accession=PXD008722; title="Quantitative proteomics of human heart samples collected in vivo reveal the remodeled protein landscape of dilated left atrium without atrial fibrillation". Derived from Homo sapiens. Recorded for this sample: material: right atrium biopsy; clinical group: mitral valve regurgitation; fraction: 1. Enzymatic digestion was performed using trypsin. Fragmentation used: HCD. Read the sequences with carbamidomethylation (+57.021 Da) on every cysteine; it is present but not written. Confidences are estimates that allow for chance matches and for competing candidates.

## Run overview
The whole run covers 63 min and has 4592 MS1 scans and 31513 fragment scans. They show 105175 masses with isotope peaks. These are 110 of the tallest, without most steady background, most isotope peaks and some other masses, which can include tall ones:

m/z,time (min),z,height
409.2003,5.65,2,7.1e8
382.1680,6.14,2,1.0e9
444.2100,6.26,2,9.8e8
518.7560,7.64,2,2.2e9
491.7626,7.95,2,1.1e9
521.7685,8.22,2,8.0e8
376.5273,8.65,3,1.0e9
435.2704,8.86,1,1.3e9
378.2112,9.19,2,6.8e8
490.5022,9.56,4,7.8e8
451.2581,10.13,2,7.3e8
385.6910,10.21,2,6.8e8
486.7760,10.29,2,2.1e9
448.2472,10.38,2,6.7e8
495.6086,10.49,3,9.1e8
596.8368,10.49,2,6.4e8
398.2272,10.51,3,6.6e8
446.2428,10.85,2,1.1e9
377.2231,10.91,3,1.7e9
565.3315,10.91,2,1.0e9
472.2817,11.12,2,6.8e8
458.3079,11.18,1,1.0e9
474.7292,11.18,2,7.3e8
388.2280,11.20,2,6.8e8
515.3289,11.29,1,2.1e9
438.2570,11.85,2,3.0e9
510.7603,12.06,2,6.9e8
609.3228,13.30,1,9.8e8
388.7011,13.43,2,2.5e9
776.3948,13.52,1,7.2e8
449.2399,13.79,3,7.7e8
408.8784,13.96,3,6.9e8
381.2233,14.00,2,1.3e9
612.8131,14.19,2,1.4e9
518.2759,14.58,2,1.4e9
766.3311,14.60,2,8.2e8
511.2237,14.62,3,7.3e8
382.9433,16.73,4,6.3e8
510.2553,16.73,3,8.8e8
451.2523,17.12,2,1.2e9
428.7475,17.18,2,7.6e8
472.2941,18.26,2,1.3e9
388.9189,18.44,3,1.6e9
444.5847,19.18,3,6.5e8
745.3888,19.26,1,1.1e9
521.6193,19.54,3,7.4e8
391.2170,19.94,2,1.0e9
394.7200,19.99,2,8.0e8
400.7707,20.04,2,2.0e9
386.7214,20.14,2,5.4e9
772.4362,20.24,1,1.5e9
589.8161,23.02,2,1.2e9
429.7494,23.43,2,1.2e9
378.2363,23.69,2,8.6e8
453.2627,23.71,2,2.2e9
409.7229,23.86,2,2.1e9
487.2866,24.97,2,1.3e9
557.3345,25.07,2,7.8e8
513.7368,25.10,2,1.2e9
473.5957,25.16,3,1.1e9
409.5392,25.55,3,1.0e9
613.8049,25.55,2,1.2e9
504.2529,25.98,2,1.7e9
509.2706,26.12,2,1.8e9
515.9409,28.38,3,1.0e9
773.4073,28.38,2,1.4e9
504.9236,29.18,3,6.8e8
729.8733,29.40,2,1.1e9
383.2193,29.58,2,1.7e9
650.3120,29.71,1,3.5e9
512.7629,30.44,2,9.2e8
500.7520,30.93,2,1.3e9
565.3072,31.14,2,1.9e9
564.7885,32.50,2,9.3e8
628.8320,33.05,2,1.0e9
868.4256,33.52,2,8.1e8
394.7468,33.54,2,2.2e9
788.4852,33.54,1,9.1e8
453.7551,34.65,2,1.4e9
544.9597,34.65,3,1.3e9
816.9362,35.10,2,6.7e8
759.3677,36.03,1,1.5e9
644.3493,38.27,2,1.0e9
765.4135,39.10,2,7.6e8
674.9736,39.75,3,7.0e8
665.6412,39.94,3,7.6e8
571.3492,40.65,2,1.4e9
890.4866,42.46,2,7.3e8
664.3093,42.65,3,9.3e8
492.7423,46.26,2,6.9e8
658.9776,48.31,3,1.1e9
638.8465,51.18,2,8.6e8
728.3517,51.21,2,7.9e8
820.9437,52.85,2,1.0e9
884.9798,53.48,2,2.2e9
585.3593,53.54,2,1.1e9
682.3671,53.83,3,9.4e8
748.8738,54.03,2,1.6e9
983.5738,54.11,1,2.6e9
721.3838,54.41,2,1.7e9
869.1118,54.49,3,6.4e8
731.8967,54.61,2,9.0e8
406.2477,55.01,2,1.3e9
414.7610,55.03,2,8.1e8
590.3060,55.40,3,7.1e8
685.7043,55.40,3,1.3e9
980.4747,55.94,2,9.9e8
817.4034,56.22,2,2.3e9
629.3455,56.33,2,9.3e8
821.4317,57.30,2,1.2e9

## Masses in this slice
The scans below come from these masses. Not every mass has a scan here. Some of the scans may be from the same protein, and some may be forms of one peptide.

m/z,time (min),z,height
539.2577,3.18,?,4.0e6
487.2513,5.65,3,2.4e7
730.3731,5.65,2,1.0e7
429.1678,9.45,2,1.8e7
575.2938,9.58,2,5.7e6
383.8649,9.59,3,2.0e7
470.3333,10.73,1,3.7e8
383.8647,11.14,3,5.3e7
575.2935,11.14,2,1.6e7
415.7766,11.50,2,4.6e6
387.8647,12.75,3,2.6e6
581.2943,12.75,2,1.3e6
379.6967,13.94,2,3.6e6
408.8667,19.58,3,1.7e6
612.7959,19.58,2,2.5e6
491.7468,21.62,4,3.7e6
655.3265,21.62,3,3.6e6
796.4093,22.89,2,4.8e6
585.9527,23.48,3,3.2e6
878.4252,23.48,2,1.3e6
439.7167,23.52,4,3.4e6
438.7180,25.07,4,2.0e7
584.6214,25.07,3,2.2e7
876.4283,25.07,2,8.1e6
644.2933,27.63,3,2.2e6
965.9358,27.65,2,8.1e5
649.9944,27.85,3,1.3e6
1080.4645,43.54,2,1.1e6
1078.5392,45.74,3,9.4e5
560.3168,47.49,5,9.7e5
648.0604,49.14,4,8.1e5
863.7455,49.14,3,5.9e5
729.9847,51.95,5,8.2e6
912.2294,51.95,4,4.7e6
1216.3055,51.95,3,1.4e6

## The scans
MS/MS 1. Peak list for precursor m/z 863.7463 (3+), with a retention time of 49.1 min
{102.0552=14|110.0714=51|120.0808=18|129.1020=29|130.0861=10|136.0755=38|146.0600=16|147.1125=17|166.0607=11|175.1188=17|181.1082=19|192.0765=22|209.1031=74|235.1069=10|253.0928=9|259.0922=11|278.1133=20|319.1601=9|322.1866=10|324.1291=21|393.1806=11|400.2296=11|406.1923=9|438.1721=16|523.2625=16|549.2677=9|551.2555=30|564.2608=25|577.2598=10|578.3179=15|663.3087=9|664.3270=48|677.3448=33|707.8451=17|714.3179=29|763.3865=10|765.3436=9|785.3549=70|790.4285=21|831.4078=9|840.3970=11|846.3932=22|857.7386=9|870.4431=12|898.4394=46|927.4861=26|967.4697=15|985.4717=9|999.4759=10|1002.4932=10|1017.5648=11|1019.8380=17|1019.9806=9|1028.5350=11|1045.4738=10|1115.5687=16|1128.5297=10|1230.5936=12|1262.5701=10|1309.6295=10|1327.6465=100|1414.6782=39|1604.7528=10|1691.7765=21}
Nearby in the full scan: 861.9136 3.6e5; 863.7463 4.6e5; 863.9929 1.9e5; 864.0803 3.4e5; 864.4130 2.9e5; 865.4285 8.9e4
Peptide: AHDGGIYAISW[Trp->Kynurenin]SPDSTHLLSASGDK [fairly confident]
Peak annotations:
y13: 1327.6465
b2: 209.1031
b8: 785.3549
immonium H: 110.0714
y13 2+: 664.3270
b9: 898.4394
y14: 1414.6782
immonium Y: 136.0755
y7: 677.3448
b6: 551.2555
y1-H2O: 129.1020
b7: 714.3179
y9: 927.4861
y6: 564.2608
y16 2+: 846.3932
b3: 324.1291
y16: 1691.7765
y8: 790.4285
internal SW[Trp->Kynurenin]: 278.1133
a2: 181.1082
y14 2+: 707.8451
y1: 147.1125
y11: 1115.5687
b5: 438.1721
a6: 523.2625
b10-H2O: 967.4697
a9: 870.4431
y12: 1230.5936
b8 2+: 393.1806
y10: 1028.5350
y1-NH3: 130.0861
b12: 1262.5701
y15: 1604.7528
internal YA: 235.1069
y13-H2O: 1309.6295
y4: 406.1923
y3: 319.1601
internal HD: 253.0928
y19 2+: 1019.9806
precursor-H2O 3+: 857.7386
b10: 985.4717

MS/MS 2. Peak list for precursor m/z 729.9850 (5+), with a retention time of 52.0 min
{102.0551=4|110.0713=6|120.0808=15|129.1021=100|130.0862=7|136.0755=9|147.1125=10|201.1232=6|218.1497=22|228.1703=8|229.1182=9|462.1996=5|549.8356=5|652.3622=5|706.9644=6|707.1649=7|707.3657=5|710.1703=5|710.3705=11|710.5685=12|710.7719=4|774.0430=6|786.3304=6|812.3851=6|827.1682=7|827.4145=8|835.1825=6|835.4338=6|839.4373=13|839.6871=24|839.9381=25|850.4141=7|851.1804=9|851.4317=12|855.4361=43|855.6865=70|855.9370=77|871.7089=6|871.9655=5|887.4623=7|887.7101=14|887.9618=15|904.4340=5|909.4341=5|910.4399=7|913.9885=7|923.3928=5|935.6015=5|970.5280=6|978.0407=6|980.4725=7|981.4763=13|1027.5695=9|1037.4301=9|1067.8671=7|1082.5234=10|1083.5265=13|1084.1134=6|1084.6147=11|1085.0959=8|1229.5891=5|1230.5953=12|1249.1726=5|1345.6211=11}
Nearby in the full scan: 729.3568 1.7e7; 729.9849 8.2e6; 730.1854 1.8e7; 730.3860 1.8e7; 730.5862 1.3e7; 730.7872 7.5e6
Peptide: VKLERPVIYIDQTRENVLVETLNHEM[Oxidation]YEAK [fairly confident]
Peak annotations:
y1-H2O: 129.1021
y2: 218.1497
y29 5+ iso2: 710.5685
y29 5+ iso1: 710.3705
b18 2+ iso1: 1084.6147
y1: 147.1125
immonium Y: 136.0755
b17 2+: 1027.5695
y8: 1037.4301
b2: 228.1703
y1-NH3: 130.0862
b18 2+: 1084.1134
y20 3+: 812.3851
b16 2+: 978.0407
y6: 786.3304
y2-NH3: 201.1232
y19 3+: 774.0430
immonium H: 110.0713
y22 3+: 904.4340
y7: 923.3928
y7 2+: 462.1996
y29 5+: 710.1703
b16 3+: 652.3622
b9 2+: 549.8356
b8: 935.6015
immonium E: 102.0551
y29 5+ iso3: 710.7719

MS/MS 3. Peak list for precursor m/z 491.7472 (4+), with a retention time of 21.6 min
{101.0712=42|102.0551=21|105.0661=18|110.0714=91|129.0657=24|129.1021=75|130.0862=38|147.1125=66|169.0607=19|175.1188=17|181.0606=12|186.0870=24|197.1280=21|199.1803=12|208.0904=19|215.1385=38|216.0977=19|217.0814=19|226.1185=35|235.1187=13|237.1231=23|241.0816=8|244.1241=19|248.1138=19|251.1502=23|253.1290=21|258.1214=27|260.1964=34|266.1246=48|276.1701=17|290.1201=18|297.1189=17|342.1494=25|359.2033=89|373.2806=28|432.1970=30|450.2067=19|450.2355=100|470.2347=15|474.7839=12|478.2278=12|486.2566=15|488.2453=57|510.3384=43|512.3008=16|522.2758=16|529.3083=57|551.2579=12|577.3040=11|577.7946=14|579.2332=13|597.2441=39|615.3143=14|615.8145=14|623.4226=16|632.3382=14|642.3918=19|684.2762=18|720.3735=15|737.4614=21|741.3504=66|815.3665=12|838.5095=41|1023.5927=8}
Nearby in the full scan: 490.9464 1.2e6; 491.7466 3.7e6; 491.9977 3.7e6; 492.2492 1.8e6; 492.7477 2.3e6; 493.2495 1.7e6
Peptide: GAHPSM[Oxidation]SQEGQTNLHLLK [confident]
Peak annotations:
immonium H: 110.0714
y1-H2O: 129.1021
y1: 147.1125
b3: 266.1246
y4: 510.3384
a2: 101.0712
y7: 838.5095
b6: 597.2441
y1-NH3: 130.0862
y2: 260.1964
b5-H2O: 432.1970
y3: 373.2806
b2: 129.0657
y6: 737.4614
immonium E: 102.0551
b5: 450.2067
b3-H2O: 248.1138
b6-H2O 2+: 290.1201
b7: 684.2762
y5: 623.4226
y9 2+: 512.3008
y11-NH3 2+: 632.3382
b6-H2O: 579.2332
y8-H2O 2+: 474.7839
y9: 1023.5927

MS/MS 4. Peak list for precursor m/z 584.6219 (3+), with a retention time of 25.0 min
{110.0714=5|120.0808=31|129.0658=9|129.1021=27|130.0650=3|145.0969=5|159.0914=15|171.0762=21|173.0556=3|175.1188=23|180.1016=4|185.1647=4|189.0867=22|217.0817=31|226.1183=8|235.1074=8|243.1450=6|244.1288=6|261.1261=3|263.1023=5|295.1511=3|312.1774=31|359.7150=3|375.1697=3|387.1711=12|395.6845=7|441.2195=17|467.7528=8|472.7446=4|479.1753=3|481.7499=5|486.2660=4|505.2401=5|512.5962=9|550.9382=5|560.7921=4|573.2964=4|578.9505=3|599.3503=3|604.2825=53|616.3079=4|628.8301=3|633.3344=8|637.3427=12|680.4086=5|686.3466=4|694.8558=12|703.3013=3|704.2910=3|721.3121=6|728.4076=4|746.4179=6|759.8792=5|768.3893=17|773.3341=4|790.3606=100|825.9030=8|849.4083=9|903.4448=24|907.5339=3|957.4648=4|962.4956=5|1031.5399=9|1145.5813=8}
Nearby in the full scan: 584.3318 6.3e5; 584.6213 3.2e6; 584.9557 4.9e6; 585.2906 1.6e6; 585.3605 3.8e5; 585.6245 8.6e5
Peptide: TDFDKNKIWYEHR [confident]
Peak annotations:
y5: 790.3606
y4: 604.2825
immonium F: 120.0808
y2: 312.1774
b2: 217.0817
y6: 903.4448
y1: 175.1188
a2: 189.0867
y3: 441.2195
y11 2+: 768.3893
immonium W: 159.0914
y5-NH3 2+: 387.1711
y10 2+: 694.8558
y9 2+: 637.3427
y7: 1031.5399
b7: 849.4083
y11 3+: 512.5962
y12 2+: 825.9030
y8: 1145.5813
internal DF-CO: 235.1074
y5 2+: 395.6845
b6: 721.3121
internal DK: 244.1288
internal KN: 243.1450
internal FDKN: 505.2401
y11-NH3 2+: 759.8792
y12 3+: 550.9382
internal DF: 263.1023
b8: 962.4956
immonium H: 110.0714
b8 2+: 481.7499
internal DKNK: 486.2660
y5-NH3: 773.3341
b8-H2O 2+: 472.7446
y8 2+: 573.2964
y10-NH3 2+: 686.3466
b4: 479.1753
y2-NH3: 295.1511
precursor-NH3 3+: 578.9505
y9-NH3 2+: 628.8301
b6-NH3: 704.2910
b6-H2O: 703.3013

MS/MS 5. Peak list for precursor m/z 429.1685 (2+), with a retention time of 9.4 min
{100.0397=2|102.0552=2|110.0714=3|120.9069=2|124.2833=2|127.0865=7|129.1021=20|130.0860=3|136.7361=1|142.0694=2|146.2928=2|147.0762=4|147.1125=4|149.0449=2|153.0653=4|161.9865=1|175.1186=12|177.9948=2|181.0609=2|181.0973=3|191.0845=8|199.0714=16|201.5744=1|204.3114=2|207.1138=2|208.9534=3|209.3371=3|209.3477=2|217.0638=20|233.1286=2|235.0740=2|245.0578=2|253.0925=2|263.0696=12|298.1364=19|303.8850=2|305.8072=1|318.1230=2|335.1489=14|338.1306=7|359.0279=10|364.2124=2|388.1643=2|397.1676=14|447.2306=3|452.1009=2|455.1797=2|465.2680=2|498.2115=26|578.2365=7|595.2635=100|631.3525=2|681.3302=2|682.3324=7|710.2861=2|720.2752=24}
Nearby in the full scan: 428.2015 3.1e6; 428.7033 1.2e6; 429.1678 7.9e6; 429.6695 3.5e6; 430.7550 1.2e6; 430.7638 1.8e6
Peptide: unassigned

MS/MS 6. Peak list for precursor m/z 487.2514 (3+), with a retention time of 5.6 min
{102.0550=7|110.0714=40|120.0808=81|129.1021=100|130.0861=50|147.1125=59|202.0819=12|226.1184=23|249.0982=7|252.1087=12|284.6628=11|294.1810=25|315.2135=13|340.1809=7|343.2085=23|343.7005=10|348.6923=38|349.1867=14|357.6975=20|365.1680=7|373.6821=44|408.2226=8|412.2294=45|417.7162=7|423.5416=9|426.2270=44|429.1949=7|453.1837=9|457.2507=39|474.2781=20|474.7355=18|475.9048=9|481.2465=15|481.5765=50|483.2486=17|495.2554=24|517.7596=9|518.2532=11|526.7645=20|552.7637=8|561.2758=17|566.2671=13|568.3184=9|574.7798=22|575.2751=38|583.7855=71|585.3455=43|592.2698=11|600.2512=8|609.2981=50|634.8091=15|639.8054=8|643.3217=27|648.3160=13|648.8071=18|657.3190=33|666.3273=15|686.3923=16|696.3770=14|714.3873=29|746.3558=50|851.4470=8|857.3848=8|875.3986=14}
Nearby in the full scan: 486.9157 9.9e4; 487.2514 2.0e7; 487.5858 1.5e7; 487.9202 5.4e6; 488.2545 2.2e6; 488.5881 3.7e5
Peptide: RSVNKEHNSNFK [confident]
Peak annotations:
y1-H2O: 129.1021
immonium F: 120.0808
b10 2+: 583.7855
y1: 147.1125
y6: 746.3558
precursor-NH3 3+: 481.5765
y1-NH3: 130.0861
y5: 609.2981
b7 2+: 426.2270
y6 2+: 373.6821
b5: 585.3455
immonium H: 110.0714
b4: 457.2507
b6-H2O 2+: 348.6923
b10-NH3 2+: 575.2751
b11 2+: 657.3190
b6: 714.3873
y11-H2O 2+: 643.3217
y2: 294.1810
y4: 495.2554
b3: 343.2085
b10-H2O 2+: 574.7798
b9 2+: 526.7645
b6 2+: 357.6975
b11-NH3 2+: 648.8071
b8-NH3 2+: 474.7355
b8 2+: 483.2486
a6: 686.3923
precursor-H2O 3+: 481.2465
b6-H2O: 696.3770
y7: 875.3986
b6-NH3 2+: 349.1867
a3: 315.2135
b11-H2O 2+: 648.3160
internal NS: 202.0819
internal HN: 252.1087
b9-NH3 2+: 518.2532
b5-NH3 2+: 284.6628
y5-NH3: 592.2698
internal HNSN: 453.1837
b9-H2O 2+: 517.7596
b5-NH3: 568.3184
b7: 851.4470
y3: 408.2226
y7-H2O: 857.3848
y7-H2O 2+: 429.1949
b7-NH3 2+: 417.7162
immonium E: 102.0550
y6-NH3 2+: 365.1680

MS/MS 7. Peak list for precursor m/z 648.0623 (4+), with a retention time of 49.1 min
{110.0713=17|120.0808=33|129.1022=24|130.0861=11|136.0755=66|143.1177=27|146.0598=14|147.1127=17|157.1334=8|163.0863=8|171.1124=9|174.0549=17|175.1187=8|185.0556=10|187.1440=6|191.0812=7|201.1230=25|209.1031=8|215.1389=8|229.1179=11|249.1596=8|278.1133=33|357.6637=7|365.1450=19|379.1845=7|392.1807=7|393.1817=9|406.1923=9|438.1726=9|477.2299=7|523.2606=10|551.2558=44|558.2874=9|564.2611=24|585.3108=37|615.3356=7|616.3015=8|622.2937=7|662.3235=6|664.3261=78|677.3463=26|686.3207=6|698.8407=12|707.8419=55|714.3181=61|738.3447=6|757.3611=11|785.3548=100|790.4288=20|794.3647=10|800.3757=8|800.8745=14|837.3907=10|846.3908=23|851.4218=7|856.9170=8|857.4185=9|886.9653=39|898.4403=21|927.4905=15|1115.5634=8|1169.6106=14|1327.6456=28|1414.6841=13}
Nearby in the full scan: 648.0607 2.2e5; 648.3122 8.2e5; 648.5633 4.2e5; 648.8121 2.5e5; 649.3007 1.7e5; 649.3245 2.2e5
The same neutral mass as scan 1, at another charge and at about the same time. Shared peaks include that scan's y8, y9, y11, y13, y13 2+, y14, y14 2+ and y16 2+.
Peptide: AHDGGIYAISW[Trp->Kynurenin]SPDSTHLLSASGDK [leaning]
Peak annotations:
b8: 785.3548
y13 2+: 664.3261
immonium Y: 136.0755
b7: 714.3181
y14 2+: 707.8419
b6: 551.2558
internal SW[Trp->Kynurenin]: 278.1133
y13: 1327.6456
internal GI-CO: 143.1177
y7: 677.3463
internal IS: 201.1230
y6: 564.2611
y1-H2O: 129.1022
y16 2+: 846.3908
b9: 898.4403
y8: 790.4288
internal SW[Trp->Kynurenin]S: 365.1450
y1: 147.1127
immonium H: 110.0713
y9: 927.4905
y14: 1414.6841
y14-H2O 2+: 698.8407
a8: 757.3611
y1-NH3: 130.0861
a6: 523.2606
y16-H2O 2+: 837.3907
y11 2+: 558.2874
y4: 406.1923
internal GI: 171.1124
b8 2+: 393.1817
b5: 438.1726
y11: 1115.5634
b2: 209.1031
y5: 477.2299
b7 2+: 357.6637
b4 2+: 191.0812
a7: 686.3207

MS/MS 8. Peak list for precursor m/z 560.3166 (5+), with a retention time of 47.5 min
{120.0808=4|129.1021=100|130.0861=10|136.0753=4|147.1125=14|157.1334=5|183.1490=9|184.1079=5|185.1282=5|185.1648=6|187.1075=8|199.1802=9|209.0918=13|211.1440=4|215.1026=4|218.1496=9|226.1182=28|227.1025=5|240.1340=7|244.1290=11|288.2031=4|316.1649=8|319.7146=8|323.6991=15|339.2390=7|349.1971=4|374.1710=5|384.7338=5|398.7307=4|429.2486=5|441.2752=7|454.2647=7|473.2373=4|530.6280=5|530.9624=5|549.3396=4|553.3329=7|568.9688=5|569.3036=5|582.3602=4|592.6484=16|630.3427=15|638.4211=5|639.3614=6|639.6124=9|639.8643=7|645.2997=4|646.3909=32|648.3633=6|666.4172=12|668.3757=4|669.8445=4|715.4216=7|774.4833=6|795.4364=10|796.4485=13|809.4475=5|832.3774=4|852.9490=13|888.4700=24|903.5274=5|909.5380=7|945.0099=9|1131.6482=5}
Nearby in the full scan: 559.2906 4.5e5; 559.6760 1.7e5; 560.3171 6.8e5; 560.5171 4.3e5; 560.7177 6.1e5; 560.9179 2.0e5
Peptide: DKPLKDVIIADCGKIEVEKPFAIAK [confident]
Peak annotations:
y1-H2O: 129.1021
y6: 646.3909
b2-H2O: 226.1182
y16 2+: 888.4700
y16 3+: 592.6484
y6 2+: 323.6991
y17 3+: 630.3427
y1: 147.1125
b7: 796.4485
y15 2+: 852.9490
internal PLKDVI: 666.4172
b2: 244.1290
y14 2+: 795.4364
y1-NH3: 130.0861
y2: 218.1496
y17 2+: 945.0099
internal PL-CO: 183.1490
internal DV-CO: 187.1075
internal PFA: 316.1649
b4: 454.2647
internal PLKDV: 553.3329
b8: 909.5380
y13 2+: 715.4216
internal KPL: 339.2390
y7: 774.4833
internal IA-CO: 157.1334
y15 3+ iso1: 569.3036
y14 3+ iso1: 530.9624
internal PFAI: 429.2486
y8: 903.5274
b2-NH3: 227.1025
y10: 1131.6482
y15 3+: 568.9688
internal IA: 185.1282
y14 3+: 530.6280
internal PL: 211.1440
b7 2+: 398.7307
internal DV: 215.1026
immonium F: 120.0808
b6 2+: 349.1971
b5: 582.3602
y5: 549.3396

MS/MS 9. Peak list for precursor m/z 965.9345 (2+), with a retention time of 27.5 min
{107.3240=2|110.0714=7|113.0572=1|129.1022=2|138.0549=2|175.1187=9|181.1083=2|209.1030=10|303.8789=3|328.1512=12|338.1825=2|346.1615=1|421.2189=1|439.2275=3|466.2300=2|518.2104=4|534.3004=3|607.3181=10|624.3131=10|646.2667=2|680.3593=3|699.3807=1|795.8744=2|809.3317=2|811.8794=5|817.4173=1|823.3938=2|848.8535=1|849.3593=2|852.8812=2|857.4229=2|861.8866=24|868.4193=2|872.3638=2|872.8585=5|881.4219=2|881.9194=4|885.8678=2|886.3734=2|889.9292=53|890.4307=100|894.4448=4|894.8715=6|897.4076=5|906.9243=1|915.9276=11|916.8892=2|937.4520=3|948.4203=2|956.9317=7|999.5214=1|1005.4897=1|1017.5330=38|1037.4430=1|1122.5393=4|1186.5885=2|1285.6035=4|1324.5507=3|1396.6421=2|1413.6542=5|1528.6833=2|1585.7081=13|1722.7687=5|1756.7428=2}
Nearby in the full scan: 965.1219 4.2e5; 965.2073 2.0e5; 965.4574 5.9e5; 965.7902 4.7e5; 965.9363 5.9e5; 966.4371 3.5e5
Peptide: HAHGDQYK[Succinyl]ATDFVADR [fairly confident]
Peak annotations:
y14 2+: 861.8866
y13: 1585.7081
b3-H2O: 328.1512
y5: 607.3181
b2: 209.1030
y1: 175.1187
immonium H: 110.0714
precursor-H2O 2+: 956.9317
y15 2+: 897.4076
y14: 1722.7687
y11: 1413.6542
y10: 1285.6035
b5: 518.2104
y9: 1122.5393
b11: 1324.5507
y7: 823.3938
y14-H2O 2+: 852.8812
y11-NH3: 1396.6421
y12: 1528.6833
b15: 1756.7428
b7: 809.3317
a2: 181.1083
b6: 646.2667
b8: 1037.4430
b3: 346.1615

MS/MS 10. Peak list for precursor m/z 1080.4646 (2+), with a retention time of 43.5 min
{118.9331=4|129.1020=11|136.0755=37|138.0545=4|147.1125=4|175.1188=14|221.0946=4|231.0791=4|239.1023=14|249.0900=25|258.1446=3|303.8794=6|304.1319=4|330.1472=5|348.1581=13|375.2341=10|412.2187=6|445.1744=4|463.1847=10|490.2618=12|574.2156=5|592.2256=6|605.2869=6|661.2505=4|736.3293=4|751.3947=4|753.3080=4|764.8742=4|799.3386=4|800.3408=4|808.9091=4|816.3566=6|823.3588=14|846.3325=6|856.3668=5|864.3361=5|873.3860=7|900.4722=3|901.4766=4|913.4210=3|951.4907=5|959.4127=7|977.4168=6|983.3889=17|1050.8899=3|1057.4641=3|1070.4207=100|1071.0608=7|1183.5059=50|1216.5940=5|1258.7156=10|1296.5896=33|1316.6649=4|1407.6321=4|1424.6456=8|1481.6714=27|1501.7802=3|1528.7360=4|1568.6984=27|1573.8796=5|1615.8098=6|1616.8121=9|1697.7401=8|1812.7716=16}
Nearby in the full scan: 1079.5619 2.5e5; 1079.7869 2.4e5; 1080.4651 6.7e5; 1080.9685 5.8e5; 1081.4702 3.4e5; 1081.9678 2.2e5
Peptide: M[Oxidation]TVDESGQLISCSMDDTVR [confident]
Peak annotations:
y9: 1070.4207
y10: 1183.5059
y11: 1296.5896
y13: 1481.6714
y14: 1568.6984
b2: 249.0900
y8: 983.3889
y16: 1812.7716
y1: 175.1188
y7: 823.3588
b3: 348.1581
y4: 490.2618
b4: 463.1847
y3: 375.2341
y15: 1697.7401
y12: 1424.6456
b9-H2O: 959.4127
b5: 592.2256
y5: 605.2869
b8-H2O: 846.3325
b9: 977.4168
b3-H2O: 330.1472
b5-H2O: 574.2156
b8: 864.3361
b8-CH4SO: 800.3408
b4-H2O: 445.1744
a2: 221.0946
y6: 736.3293
b2-H2O: 231.0791
b6-H2O: 661.2505
y12-NH3: 1407.6321
b9-CH4SO: 913.4210

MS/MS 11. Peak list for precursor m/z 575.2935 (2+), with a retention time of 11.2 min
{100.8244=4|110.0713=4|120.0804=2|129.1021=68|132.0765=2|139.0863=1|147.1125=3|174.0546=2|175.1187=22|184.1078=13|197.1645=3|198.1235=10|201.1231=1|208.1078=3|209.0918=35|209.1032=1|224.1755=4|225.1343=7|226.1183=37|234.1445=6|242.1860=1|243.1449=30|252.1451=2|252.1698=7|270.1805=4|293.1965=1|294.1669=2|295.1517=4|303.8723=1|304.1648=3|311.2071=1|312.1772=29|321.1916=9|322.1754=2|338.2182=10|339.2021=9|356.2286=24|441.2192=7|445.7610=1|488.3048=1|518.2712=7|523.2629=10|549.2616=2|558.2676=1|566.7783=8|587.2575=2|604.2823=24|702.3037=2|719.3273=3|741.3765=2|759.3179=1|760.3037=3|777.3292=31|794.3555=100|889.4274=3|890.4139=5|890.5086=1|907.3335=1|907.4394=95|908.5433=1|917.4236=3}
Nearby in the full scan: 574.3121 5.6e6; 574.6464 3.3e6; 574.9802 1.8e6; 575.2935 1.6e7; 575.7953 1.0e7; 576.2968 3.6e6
Against scan 4, this peptide measures about 602.27 Da lighter. Recurring here: that scan's y1, y2, y3 and y4.
Peptide: NKIW[Trp->Kynurenin]YEHR [fairly confident]
Peak annotations:
y5: 794.3555
y6: 907.4394
b2-NH3: 226.1183
y5-NH3: 777.3292
b2: 243.1449
y2: 312.1772
y4: 604.2823
b3: 356.2286
y1: 175.1187
b3-H2O: 338.2182
b3-NH3: 339.2021
precursor-NH3 2+: 566.7783
y7 2+: 518.2712
b2-H2O: 225.1343
y3: 441.2192
y6-NH3: 890.4139
immonium H: 110.0713
y2-NH3: 295.1517
internal IW[Trp->Kynurenin]: 304.1648
y6-H2O: 889.4274
y4-NH3: 587.2575
y2-H2O: 294.1669
internal KI: 242.1860

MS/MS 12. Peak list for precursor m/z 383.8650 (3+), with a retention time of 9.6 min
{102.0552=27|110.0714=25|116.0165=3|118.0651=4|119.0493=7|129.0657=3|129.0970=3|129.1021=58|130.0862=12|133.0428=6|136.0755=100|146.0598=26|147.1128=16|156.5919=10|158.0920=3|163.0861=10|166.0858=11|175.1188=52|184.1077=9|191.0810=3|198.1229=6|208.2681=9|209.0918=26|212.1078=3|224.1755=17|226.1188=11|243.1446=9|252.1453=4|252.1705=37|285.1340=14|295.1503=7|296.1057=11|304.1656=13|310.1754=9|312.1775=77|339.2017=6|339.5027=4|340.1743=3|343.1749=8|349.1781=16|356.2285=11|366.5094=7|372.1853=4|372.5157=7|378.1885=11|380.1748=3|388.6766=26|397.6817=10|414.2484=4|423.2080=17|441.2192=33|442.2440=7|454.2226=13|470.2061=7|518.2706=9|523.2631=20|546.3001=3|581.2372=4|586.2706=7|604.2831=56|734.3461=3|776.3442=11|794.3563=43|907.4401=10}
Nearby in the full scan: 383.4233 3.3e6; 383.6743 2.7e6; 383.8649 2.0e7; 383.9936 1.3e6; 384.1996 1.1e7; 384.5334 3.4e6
Same neutral mass as scan 11, at another charge, but 2 min earlier. Shared peaks include that scan's b3, y1, y2, y3, y4, y5, y6 and y7 2+.
Peptide: NKIW[Trp->Kynurenin]YEHR [fairly confident]
Peak annotations:
immonium Y: 136.0755
y2: 312.1775
y4: 604.2831
y1: 175.1188
y5: 794.3563
y3: 441.2192
immonium E: 102.0552
y5-H2O 2+: 388.6766
immonium H: 110.0714
y3-H2O: 423.2080
y6 2+: 454.2226
internal IW[Trp->Kynurenin]: 304.1656
precursor-NH3 3+: 378.1885
b2-NH3: 226.1188
y5-H2O: 776.3442
b3: 356.2285
y5 2+: 397.6817
y2 2+: 156.5919
y6: 907.4401
y7 2+: 518.2706
b2: 243.1446
y4-H2O: 586.2706
y2-NH3: 295.1503
b3-NH3: 339.2017
y1-NH3: 158.0920
b4: 546.3001
y3-H2O 2+: 212.1078

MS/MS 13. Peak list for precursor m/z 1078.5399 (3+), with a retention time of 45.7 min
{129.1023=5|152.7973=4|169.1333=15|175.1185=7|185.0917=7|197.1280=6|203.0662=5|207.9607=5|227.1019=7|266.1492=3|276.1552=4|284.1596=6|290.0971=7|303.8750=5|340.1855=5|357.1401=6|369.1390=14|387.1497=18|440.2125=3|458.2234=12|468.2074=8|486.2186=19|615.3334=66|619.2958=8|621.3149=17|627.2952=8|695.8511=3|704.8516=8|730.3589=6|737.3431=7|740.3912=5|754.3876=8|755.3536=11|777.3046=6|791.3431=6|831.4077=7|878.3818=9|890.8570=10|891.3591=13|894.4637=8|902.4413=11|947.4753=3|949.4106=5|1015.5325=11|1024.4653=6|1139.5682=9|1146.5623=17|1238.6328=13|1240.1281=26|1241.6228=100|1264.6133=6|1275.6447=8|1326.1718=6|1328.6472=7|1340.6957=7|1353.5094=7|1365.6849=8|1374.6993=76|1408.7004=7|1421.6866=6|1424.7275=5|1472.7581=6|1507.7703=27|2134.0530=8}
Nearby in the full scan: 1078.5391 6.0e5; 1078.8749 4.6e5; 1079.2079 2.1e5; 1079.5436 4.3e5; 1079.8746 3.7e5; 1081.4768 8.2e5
Peptide: SDSPVPTAPTSGGPKPSTASAVPELATDPELEK [fairly confident]
Peak annotations:
y11: 1241.6228
y28 2+: 1374.6993
y5: 615.3334
y31-NH3 2+: 1507.7703
y25 2+: 1240.1281
b5: 486.2186
b4: 387.1497
y11 2+: 621.3149
internal PV-CO: 169.1333
b4-H2O: 369.1390
a5: 458.2234
b8: 755.3536
y9: 1015.5325
y8: 902.4413
internal PELATD: 627.2952
b5-H2O: 468.2074
y26 2+: 1275.6447
y28-H2O 2+: 1365.6849
y12: 1340.6957
internal PE: 227.1019
b8-H2O: 737.3431
y7: 831.4077
b3: 290.0971
internal SP: 185.0917
y27 2+: 1326.1718
internal SPV: 284.1596
y30 2+: 1472.7581
internal PV: 197.1280
y6: 730.3589
y1-H2O: 129.1023
internal PEL: 340.1855
b2: 203.0662
y2: 276.1552
internal SPV-H2O: 266.1492

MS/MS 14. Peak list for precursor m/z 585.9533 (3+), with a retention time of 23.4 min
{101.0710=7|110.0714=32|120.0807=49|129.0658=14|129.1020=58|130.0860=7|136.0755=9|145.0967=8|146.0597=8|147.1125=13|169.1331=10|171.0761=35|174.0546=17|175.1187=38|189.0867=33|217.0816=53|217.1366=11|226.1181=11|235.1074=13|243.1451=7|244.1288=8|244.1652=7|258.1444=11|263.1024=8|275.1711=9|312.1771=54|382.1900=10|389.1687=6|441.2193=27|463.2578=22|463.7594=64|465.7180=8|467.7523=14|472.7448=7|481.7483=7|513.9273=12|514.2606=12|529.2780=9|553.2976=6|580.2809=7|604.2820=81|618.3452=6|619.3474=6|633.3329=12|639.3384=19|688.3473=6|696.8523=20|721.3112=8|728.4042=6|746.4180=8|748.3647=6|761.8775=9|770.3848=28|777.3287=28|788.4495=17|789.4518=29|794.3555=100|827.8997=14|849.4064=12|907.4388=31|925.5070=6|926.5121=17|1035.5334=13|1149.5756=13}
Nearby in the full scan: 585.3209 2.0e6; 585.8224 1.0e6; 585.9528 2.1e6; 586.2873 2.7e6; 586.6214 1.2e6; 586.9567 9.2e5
Against scan 4, the neutral mass is about 3.99 Da heavier. Recurring here: scan 4's b2, b6, b7, b8 2+, y1, y2, y3 and y4. Shifted by that mass, divided by the ion's charge: that scan's y5 to 794.3555, y6 to 907.4388, y7 to 1035.5334, y8 to 1149.5756, y9 2+ to 639.3384.
Peptide: TDFDKNKIW[Trp->Kynurenin]YEHR [fairly confident]
Peak annotations:
y5: 794.3555
y4: 604.2820
y2: 312.1771
b2: 217.0816
immonium F: 120.0807
y1: 175.1187
a2: 189.0867
immonium H: 110.0714
y6: 907.4388
y11 2+: 770.3848
y5-NH3: 777.3287
y3: 441.2193
y10 2+: 696.8523
y9 2+: 639.3384
y12 2+: 827.8997
y8: 1149.5756
y7: 1035.5334
internal DF-CO: 235.1074
y11 3+ iso1: 514.2606
y11 3+: 513.9273
b7: 849.4064
immonium Y: 136.0755
y11-NH3 2+: 761.8775
internal DK: 244.1288
b6: 721.3112
internal DF: 263.1024
internal KN: 243.1451
b8-H2O 2+: 472.7448
b8 2+: 481.7483
precursor-NH3 3+: 580.2809
y5-NH3 2+: 389.1687

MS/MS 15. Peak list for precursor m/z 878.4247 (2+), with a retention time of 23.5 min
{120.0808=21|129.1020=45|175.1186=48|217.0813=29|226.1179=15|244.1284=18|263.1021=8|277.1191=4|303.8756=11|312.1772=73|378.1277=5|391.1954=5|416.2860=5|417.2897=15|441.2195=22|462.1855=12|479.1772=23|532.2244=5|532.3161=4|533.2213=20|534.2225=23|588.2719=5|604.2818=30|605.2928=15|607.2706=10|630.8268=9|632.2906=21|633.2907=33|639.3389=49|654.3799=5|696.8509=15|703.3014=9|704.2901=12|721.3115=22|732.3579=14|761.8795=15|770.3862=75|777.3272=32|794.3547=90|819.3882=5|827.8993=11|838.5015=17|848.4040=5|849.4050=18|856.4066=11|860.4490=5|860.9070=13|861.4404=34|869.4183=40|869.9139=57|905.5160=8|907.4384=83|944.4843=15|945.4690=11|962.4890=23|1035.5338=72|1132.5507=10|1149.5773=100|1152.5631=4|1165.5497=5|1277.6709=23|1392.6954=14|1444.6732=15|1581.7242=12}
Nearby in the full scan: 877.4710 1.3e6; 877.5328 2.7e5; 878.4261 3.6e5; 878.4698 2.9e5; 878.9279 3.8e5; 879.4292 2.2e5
The same neutral mass as scan 14, in a different charge state and at about the same time. Recurring here: that scan's y5, y6, y7, y8, y9 2+, y10 2+, y11 2+ and y12 2+.
Peptide: TDFDKNKIW[Trp->Kynurenin]YEHR [fairly confident]
Peak annotations:
y8: 1149.5773
y5: 794.3547
y6: 907.4384
y11 2+: 770.3862
y2: 312.1772
y7: 1035.5338
precursor-NH3 2+: 869.9139
y9 2+: 639.3389
y1: 175.1186
precursor-H2O 2+: 869.4183
y5-NH3: 777.3272
y4: 604.2818
b2: 217.0813
b4: 479.1772
y9: 1277.6709
b8: 962.4890
b6: 721.3115
y3: 441.2195
immonium F: 120.0808
internal DK: 244.1284
b7: 849.4050
b11: 1444.6732
b8-H2O: 944.4843
y10 2+: 696.8509
y11-NH3 2+: 761.8795
y10: 1392.6954
b6-NH3: 704.2901
b12: 1581.7242
y12 2+: 827.8993
b8-NH3: 945.4690
y8-NH3: 1132.5507
b5: 607.2706
y9-NH3 2+: 630.8268
b6-H2O: 703.3014
internal DF: 263.1021
internal FDK: 391.1954
y12-NH3 2+: 819.3882
internal DFD: 378.1277
b9: 1152.5631

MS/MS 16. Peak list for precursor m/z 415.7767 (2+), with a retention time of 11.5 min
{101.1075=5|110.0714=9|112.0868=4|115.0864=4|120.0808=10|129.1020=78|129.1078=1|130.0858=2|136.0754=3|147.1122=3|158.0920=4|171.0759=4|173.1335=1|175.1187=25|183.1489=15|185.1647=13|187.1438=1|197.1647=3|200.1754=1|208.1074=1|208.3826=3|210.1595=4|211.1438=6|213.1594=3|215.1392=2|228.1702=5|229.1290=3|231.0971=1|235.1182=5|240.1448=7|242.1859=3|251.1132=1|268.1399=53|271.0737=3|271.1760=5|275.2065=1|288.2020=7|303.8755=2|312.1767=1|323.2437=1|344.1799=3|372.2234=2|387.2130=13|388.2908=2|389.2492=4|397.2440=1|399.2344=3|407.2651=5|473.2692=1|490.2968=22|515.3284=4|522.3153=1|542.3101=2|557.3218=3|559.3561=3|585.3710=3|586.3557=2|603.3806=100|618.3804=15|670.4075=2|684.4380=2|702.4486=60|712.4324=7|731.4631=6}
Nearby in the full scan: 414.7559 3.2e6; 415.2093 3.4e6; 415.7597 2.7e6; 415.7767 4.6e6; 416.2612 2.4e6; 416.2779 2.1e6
Peptide: KVLTTIR [confident]
Peak annotations:
y5: 603.3806
y6: 702.4486
y1: 175.1187
y4: 490.2968
internal VL-CO: 185.1647
y2: 288.2020
b2-NH3: 211.1438
y2-NH3: 271.1760
a1: 101.1075
precursor-NH3 2+: 407.2651
b2: 228.1702
immonium R-NH3: 112.0868
y1-NH3: 158.0920
y3: 389.2492
b2-H2O: 210.1595
y5-H2O: 585.3710
internal VL: 213.1594
internal LT: 215.1392
y3-NH3: 372.2234
y5-NH3: 586.3557
y6-H2O: 684.4380
a2: 200.1754
y4-NH3: 473.2692
b3-H2O: 323.2437
internal LT-CO: 187.1438

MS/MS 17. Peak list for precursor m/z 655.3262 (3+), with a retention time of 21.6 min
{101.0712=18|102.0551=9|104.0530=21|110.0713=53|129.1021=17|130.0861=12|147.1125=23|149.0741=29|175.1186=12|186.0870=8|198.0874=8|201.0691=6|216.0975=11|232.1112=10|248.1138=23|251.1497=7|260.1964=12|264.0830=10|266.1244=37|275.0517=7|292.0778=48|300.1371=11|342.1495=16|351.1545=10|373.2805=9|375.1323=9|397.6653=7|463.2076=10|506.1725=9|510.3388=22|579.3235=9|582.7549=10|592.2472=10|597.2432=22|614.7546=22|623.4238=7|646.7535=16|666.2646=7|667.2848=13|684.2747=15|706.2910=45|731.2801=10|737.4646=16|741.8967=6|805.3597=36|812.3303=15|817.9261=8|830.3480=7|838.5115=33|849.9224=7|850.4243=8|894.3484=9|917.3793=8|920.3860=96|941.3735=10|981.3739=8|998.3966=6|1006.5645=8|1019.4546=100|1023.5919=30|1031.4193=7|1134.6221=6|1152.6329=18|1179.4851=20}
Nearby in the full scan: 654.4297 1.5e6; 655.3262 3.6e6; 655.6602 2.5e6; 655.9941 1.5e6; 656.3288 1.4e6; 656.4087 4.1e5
The same neutral mass as scan 3, at another charge and at about the same time. Recurring here: that scan's y1, y2, y3, y4, y5, y6, y7 and y9.
Peptide: GAHPSM[Oxidation]SQEGQTNLHLLK [confident]
Peak annotations:
immonium H: 110.0713
b3: 266.1244
y7: 838.5115
y9: 1023.5919
b3-H2O: 248.1138
y1: 147.1125
b6: 597.2432
y4: 510.3388
immonium M: 104.0530
y10: 1152.6329
a2: 101.0712
y1-H2O: 129.1021
y6: 737.4646
b7: 684.2747
b8: 812.3303
y1-NH3: 130.0861
y2: 260.1964
b9: 941.3735
y3: 373.2805
immonium E: 102.0551
y9-NH3: 1006.5645
b10-NH3: 981.3739
y15 2+ iso1: 850.4243
y15-CH4SO 2+: 817.9261
b7-H2O: 666.2646
y5: 623.4238
y15 2+: 849.9224
b8-H2O 2+: 397.6653
y10-H2O: 1134.6221
b10: 998.3966
Apparently also in the isolation window: MCVDVNECQR (2+), giving y1 175.1186, b2 292.0778, y3 463.2076, b4 506.1725, y4 592.2472, y5 706.2910, y6 805.3597, y7 920.3860, y8 1019.4546, y9 1179.4851

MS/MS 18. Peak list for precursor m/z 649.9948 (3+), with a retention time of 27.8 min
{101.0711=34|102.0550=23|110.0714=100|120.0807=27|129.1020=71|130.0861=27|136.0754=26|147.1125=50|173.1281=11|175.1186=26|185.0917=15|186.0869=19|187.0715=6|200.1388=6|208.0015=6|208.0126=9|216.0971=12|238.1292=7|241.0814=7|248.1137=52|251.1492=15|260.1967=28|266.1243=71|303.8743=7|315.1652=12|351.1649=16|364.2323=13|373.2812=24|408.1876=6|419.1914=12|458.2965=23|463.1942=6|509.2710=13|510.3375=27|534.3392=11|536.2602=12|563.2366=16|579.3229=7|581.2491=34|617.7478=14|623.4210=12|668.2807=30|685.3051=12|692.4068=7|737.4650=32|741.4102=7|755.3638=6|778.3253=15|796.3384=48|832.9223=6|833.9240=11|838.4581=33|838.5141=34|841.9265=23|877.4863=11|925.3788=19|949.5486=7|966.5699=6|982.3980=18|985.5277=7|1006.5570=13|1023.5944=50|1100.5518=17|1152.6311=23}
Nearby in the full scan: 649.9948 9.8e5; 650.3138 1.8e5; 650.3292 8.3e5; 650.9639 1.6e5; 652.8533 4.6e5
Against scan 17, this peptide measures about 15.99 Da lighter. The peaks in common include that scan's y2, y3, y4, y5, y6, y7, y9 and y10. Shifted by that mass: that scan's b6 to 581.2491, b7 to 668.2807, b8 to 796.3384, b9 to 925.3788, b10 to 982.3980.
Peptide: GAHPSMSQEGQTNLHLLK [confident]
Peak annotations:
immonium H: 110.0714
b3: 266.1243
y1-H2O: 129.1020
b3-H2O: 248.1137
y1: 147.1125
y9: 1023.5944
b8: 796.3384
a2: 101.0711
y7: 838.5141
b6: 581.2491
y6: 737.4650
b7: 668.2807
y2: 260.1967
y4: 510.3375
y1-NH3: 130.0861
y3: 373.2812
y15 2+: 841.9265
y10: 1152.6311
immonium E: 102.0550
b9: 925.3788
internal GQ: 186.0869
b10: 982.3980
b6-H2O: 563.2366
internal LH: 251.1492
internal PS: 185.0917
b8-H2O: 778.3253
internal LHL: 364.2323
y9-NH3: 1006.5570
internal SQ: 216.0971
y5: 623.4210
a3: 238.1292
y8-NH3: 949.5486
internal EG: 187.0715
y15-H2O 2+: 832.9223
y8: 966.5699
b9 2+: 463.1942

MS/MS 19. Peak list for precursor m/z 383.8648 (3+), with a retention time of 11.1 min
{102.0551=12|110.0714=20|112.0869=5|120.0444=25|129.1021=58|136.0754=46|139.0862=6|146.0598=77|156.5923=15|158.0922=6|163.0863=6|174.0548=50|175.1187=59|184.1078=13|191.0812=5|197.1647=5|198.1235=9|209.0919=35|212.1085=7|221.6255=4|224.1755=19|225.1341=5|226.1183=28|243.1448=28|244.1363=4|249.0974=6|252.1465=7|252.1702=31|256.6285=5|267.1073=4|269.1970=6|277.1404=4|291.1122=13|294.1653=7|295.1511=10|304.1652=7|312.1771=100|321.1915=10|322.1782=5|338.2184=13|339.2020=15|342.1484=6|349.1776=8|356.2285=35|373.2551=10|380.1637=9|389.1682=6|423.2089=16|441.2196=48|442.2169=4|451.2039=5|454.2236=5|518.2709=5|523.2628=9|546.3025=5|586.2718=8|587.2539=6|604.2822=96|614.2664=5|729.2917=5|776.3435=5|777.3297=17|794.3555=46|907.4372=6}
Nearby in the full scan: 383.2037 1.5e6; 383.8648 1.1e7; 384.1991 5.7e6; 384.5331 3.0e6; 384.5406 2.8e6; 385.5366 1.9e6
The same neutral mass as scan 11, in a different charge state and at about the same time. Shared peaks include scan 11's b3, y1, y2, y3, y4, y5, y6 and y7 2+.
Peptide: NKIW[Trp->Kynurenin]YEHR [fairly confident]
Peak annotations:
y2: 312.1771
y4: 604.2822
y1: 175.1187
y3: 441.2196
immonium Y: 136.0754
y5: 794.3555
b3: 356.2285
b2: 243.1448
b2-NH3: 226.1183
immonium H: 110.0714
y5-NH3: 777.3297
y3-H2O: 423.2089
b3-NH3: 339.2020
y2 2+: 156.5923
b3-H2O: 338.2184
immonium E: 102.0551
y2-NH3: 295.1511
y4-H2O: 586.2718
y2-H2O: 294.1653
internal IW[Trp->Kynurenin]: 304.1652
y3-H2O 2+: 212.1085
y5-NH3 2+: 389.1682
y6: 907.4372
y4-NH3: 587.2539
internal EH-H2O: 249.0974
y1-NH3: 158.0922
immonium R-NH3: 112.0869
y7 2+: 518.2709
y5-H2O: 776.3435
b4: 546.3025
b2-H2O: 225.1341
y6 2+: 454.2236
internal EH: 267.1073

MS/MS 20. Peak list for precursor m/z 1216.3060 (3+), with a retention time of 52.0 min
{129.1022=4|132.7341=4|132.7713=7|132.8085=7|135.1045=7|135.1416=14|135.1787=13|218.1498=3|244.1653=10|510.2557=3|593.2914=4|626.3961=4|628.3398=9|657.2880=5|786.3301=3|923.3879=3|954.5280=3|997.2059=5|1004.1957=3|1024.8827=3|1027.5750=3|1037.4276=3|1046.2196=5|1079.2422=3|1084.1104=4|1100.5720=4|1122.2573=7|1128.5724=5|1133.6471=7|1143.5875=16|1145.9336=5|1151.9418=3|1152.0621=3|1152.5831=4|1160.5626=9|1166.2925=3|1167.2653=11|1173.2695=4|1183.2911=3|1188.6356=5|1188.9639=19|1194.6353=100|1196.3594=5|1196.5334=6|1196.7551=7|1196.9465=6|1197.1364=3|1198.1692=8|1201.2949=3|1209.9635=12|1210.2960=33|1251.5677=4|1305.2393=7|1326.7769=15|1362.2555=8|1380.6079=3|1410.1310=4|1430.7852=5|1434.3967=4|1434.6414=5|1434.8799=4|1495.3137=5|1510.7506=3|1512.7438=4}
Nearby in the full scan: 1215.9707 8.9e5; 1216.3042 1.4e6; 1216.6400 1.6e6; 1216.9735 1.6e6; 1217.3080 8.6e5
Peptide: VKLERPVIYIDQTRENVLVETLNHEM[Oxidation]YEAK with an M+1 precursor [fairly confident]
Peak annotations:
precursor-CH4SO 3+: 1194.6353
precursor-NH3 3+: 1210.2960
b11: 1326.7769
precursor-H2O 3+: 1209.9635
y19 2+: 1160.5626
b20 2+: 1198.1692
b23 2+: 1362.2555
b19 2+: 1133.6471
b22 2+: 1305.2393
b25 2+: 1495.3137
b24 2+: 1430.7852
y5: 657.2880
y1-H2O: 129.1022
y10: 1251.5677
b18 2+: 1084.1104
b5: 626.3961
y5-CH4SO: 593.2914
y6: 786.3301
b17 2+: 1027.5750
y8: 1037.4276
y19-NH3 2+: 1152.0621
y4: 510.2557
y11: 1380.6079
y7: 923.3879
y25 2+: 1510.7506
y2: 218.1498

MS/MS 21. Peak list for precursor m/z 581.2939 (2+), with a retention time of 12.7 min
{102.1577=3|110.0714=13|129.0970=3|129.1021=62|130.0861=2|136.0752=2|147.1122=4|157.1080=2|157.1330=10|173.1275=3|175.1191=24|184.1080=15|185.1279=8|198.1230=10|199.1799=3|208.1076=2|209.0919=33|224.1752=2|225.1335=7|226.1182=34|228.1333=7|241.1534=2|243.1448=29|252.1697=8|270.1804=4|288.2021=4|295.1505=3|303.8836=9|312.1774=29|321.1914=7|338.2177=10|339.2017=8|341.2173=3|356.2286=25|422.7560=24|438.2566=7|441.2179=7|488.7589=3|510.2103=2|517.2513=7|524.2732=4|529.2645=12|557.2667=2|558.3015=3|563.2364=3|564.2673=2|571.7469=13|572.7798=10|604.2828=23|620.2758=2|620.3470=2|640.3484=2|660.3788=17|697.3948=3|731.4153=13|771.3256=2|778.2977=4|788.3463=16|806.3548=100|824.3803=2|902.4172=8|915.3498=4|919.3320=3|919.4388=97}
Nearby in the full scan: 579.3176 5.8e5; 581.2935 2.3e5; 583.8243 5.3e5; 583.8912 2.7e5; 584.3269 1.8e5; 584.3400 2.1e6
Relative to scan 12, this peptide measures about 12.00 Da heavier. Shared peaks include that scan's b2, b3, y1, y2, y3 and y4. Moved by the same mass, divided by the ion's charge: scan 12's b4 to 558.3015, y5 to 806.3548, y6 to 919.4388, y7 2+ to 524.2732.
Peptide: NKIW[Oxidation]YEHR [fairly confident]
Peak annotations:
y5: 806.3548
y6: 919.4388
b2-NH3: 226.1182
y2: 312.1774
b2: 243.1448
b3: 356.2286
y1: 175.1191
y4: 604.2828
y5-H2O: 788.3463
immonium H: 110.0714
precursor-NH3 2+: 572.7798
b3-H2O: 338.2177
y6-NH3: 902.4172
b3-NH3: 339.2017
y3: 441.2179
b2-H2O: 225.1335
y7 2+: 524.2732
y2-NH3: 295.1505
b4: 558.3015
immonium Y: 136.0752
y1-H2O: 157.1080

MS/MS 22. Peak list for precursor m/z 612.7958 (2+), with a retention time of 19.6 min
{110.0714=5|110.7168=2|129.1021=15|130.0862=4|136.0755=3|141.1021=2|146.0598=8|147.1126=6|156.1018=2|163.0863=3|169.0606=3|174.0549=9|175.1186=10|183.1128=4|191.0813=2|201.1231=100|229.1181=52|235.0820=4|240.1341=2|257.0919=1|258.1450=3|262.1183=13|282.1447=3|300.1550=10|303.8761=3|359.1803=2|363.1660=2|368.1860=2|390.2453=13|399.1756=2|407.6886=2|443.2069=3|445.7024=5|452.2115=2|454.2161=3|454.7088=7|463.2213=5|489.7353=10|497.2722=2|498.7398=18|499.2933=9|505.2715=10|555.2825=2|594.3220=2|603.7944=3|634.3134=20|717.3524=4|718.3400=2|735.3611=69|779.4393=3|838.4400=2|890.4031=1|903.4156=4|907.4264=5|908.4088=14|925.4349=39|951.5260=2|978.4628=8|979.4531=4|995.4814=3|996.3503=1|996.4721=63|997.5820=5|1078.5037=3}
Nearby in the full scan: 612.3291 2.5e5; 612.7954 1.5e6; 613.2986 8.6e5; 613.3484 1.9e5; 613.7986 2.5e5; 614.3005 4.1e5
Peptide: DIAW[Trp->Kynurenin]TEDSKR [fairly confident]
Peak annotations:
a2: 201.1231
y6: 735.3611
y8: 996.4721
b2: 229.1181
y7: 925.4349
y5: 634.3134
y8 2+: 498.7398
y7-NH3: 908.4088
y3: 390.2453
internal AW[Trp->Kynurenin]: 262.1183
y1: 175.1186
b3: 300.1550
y4: 505.2715
y8-H2O 2+: 489.7353
y8-H2O: 978.4628
y7-NH3 2+: 454.7088
y7 2+: 463.2213
y7-H2O: 907.4264
y8-NH3: 979.4531
y6-H2O: 717.3524
y7-H2O 2+: 454.2161
precursor-H2O 2+: 603.7944
b3-H2O: 282.1447
y6-H2O 2+: 359.1803
y6-NH3: 718.3400
y9 2+: 555.2825
y6 2+: 368.1860
internal AW[Trp->Kynurenin]T: 363.1660

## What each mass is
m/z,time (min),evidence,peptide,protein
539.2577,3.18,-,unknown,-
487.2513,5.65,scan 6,RSVNKEHNSNFK,SGCB
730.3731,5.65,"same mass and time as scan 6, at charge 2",RSVNKEHNSNFK,SGCB
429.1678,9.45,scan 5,unknown,-
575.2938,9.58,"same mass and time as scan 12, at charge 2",NKIW[Trp->Kynurenin]YEHR,IDH2
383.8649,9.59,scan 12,NKIW[Trp->Kynurenin]YEHR,IDH2
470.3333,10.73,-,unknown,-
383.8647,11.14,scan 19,NKIW[Trp->Kynurenin]YEHR,IDH2
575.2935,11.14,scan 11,NKIW[Trp->Kynurenin]YEHR,IDH2
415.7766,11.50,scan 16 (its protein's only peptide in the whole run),KVLTTIR,DCAF6 (rests on one peptide)
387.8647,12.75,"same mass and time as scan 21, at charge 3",NKIW[Oxidation]YEHR,IDH2
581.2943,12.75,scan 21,NKIW[Oxidation]YEHR,IDH2
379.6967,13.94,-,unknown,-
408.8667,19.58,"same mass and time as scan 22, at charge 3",DIAW[Trp->Kynurenin]TEDSKR,WDR1
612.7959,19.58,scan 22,DIAW[Trp->Kynurenin]TEDSKR,WDR1
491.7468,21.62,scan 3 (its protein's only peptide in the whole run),GAHPSM[Oxidation]SQEGQTNLHLLK,TTN (rests on one peptide)
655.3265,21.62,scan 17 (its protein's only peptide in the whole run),GAHPSM[Oxidation]SQEGQTNLHLLK,TTN (rests on one peptide)
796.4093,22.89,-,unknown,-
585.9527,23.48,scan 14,TDFDKNKIW[Trp->Kynurenin]YEHR,IDH2
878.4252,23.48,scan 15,TDFDKNKIW[Trp->Kynurenin]YEHR,IDH2
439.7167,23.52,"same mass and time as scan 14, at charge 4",TDFDKNKIW[Trp->Kynurenin]YEHR,IDH2
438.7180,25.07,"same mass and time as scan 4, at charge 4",TDFDKNKIWYEHR,IDH2
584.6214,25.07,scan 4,TDFDKNKIWYEHR,IDH2
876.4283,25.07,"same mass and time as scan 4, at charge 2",TDFDKNKIWYEHR,IDH2
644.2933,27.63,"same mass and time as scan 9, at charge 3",HAHGDQYK[Succinyl]ATDFVADR,IDH2
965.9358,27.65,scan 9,HAHGDQYK[Succinyl]ATDFVADR,IDH2
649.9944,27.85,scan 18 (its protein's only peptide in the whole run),GAHPSMSQEGQTNLHLLK,TTN (rests on one peptide)
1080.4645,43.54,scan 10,M[Oxidation]TVDESGQLISCSMDDTVR,WDR1
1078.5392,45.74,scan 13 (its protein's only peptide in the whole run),SDSPVPTAPTSGGPKPSTASAVPELATDPELEK,METTL3 (rests on one peptide)
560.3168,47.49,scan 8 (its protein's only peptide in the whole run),DKPLKDVIIADCGKIEVEKPFAIAK,PPIB (rests on one peptide)
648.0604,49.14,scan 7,AHDGGIYAISW[Trp->Kynurenin]SPDSTHLLSASGDK (uncertain),"WDR1, if the peptide is right"
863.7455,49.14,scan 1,AHDGGIYAISW[Trp->Kynurenin]SPDSTHLLSASGDK,WDR1
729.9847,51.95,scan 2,VKLERPVIYIDQTRENVLVETLNHEM[Oxidation]YEAK,MAOB
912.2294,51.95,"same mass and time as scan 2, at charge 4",VKLERPVIYIDQTRENVLVETLNHEM[Oxidation]YEAK,MAOB
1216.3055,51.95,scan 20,VKLERPVIYIDQTRENVLVETLNHEM[Oxidation]YEAK with an M+1 precursor,MAOB

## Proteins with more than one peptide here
- Scans 1, 10 and 22: 3 peptides of WD repeat-containing protein 1 (WDR1, O75083). These scans cover residues 107-116, 232-256 and 371-389 of its 606 residues. Scan 7 may belong here too.
- Scans 4, 9, 11, 12, 14, 15, 19 and 21: 3 peptides of Isocitrate dehydrogenase [NADP], mitochondrial (IDH2, P48735). These scans cover residues 173-188 and 276-288 of its 452 residues.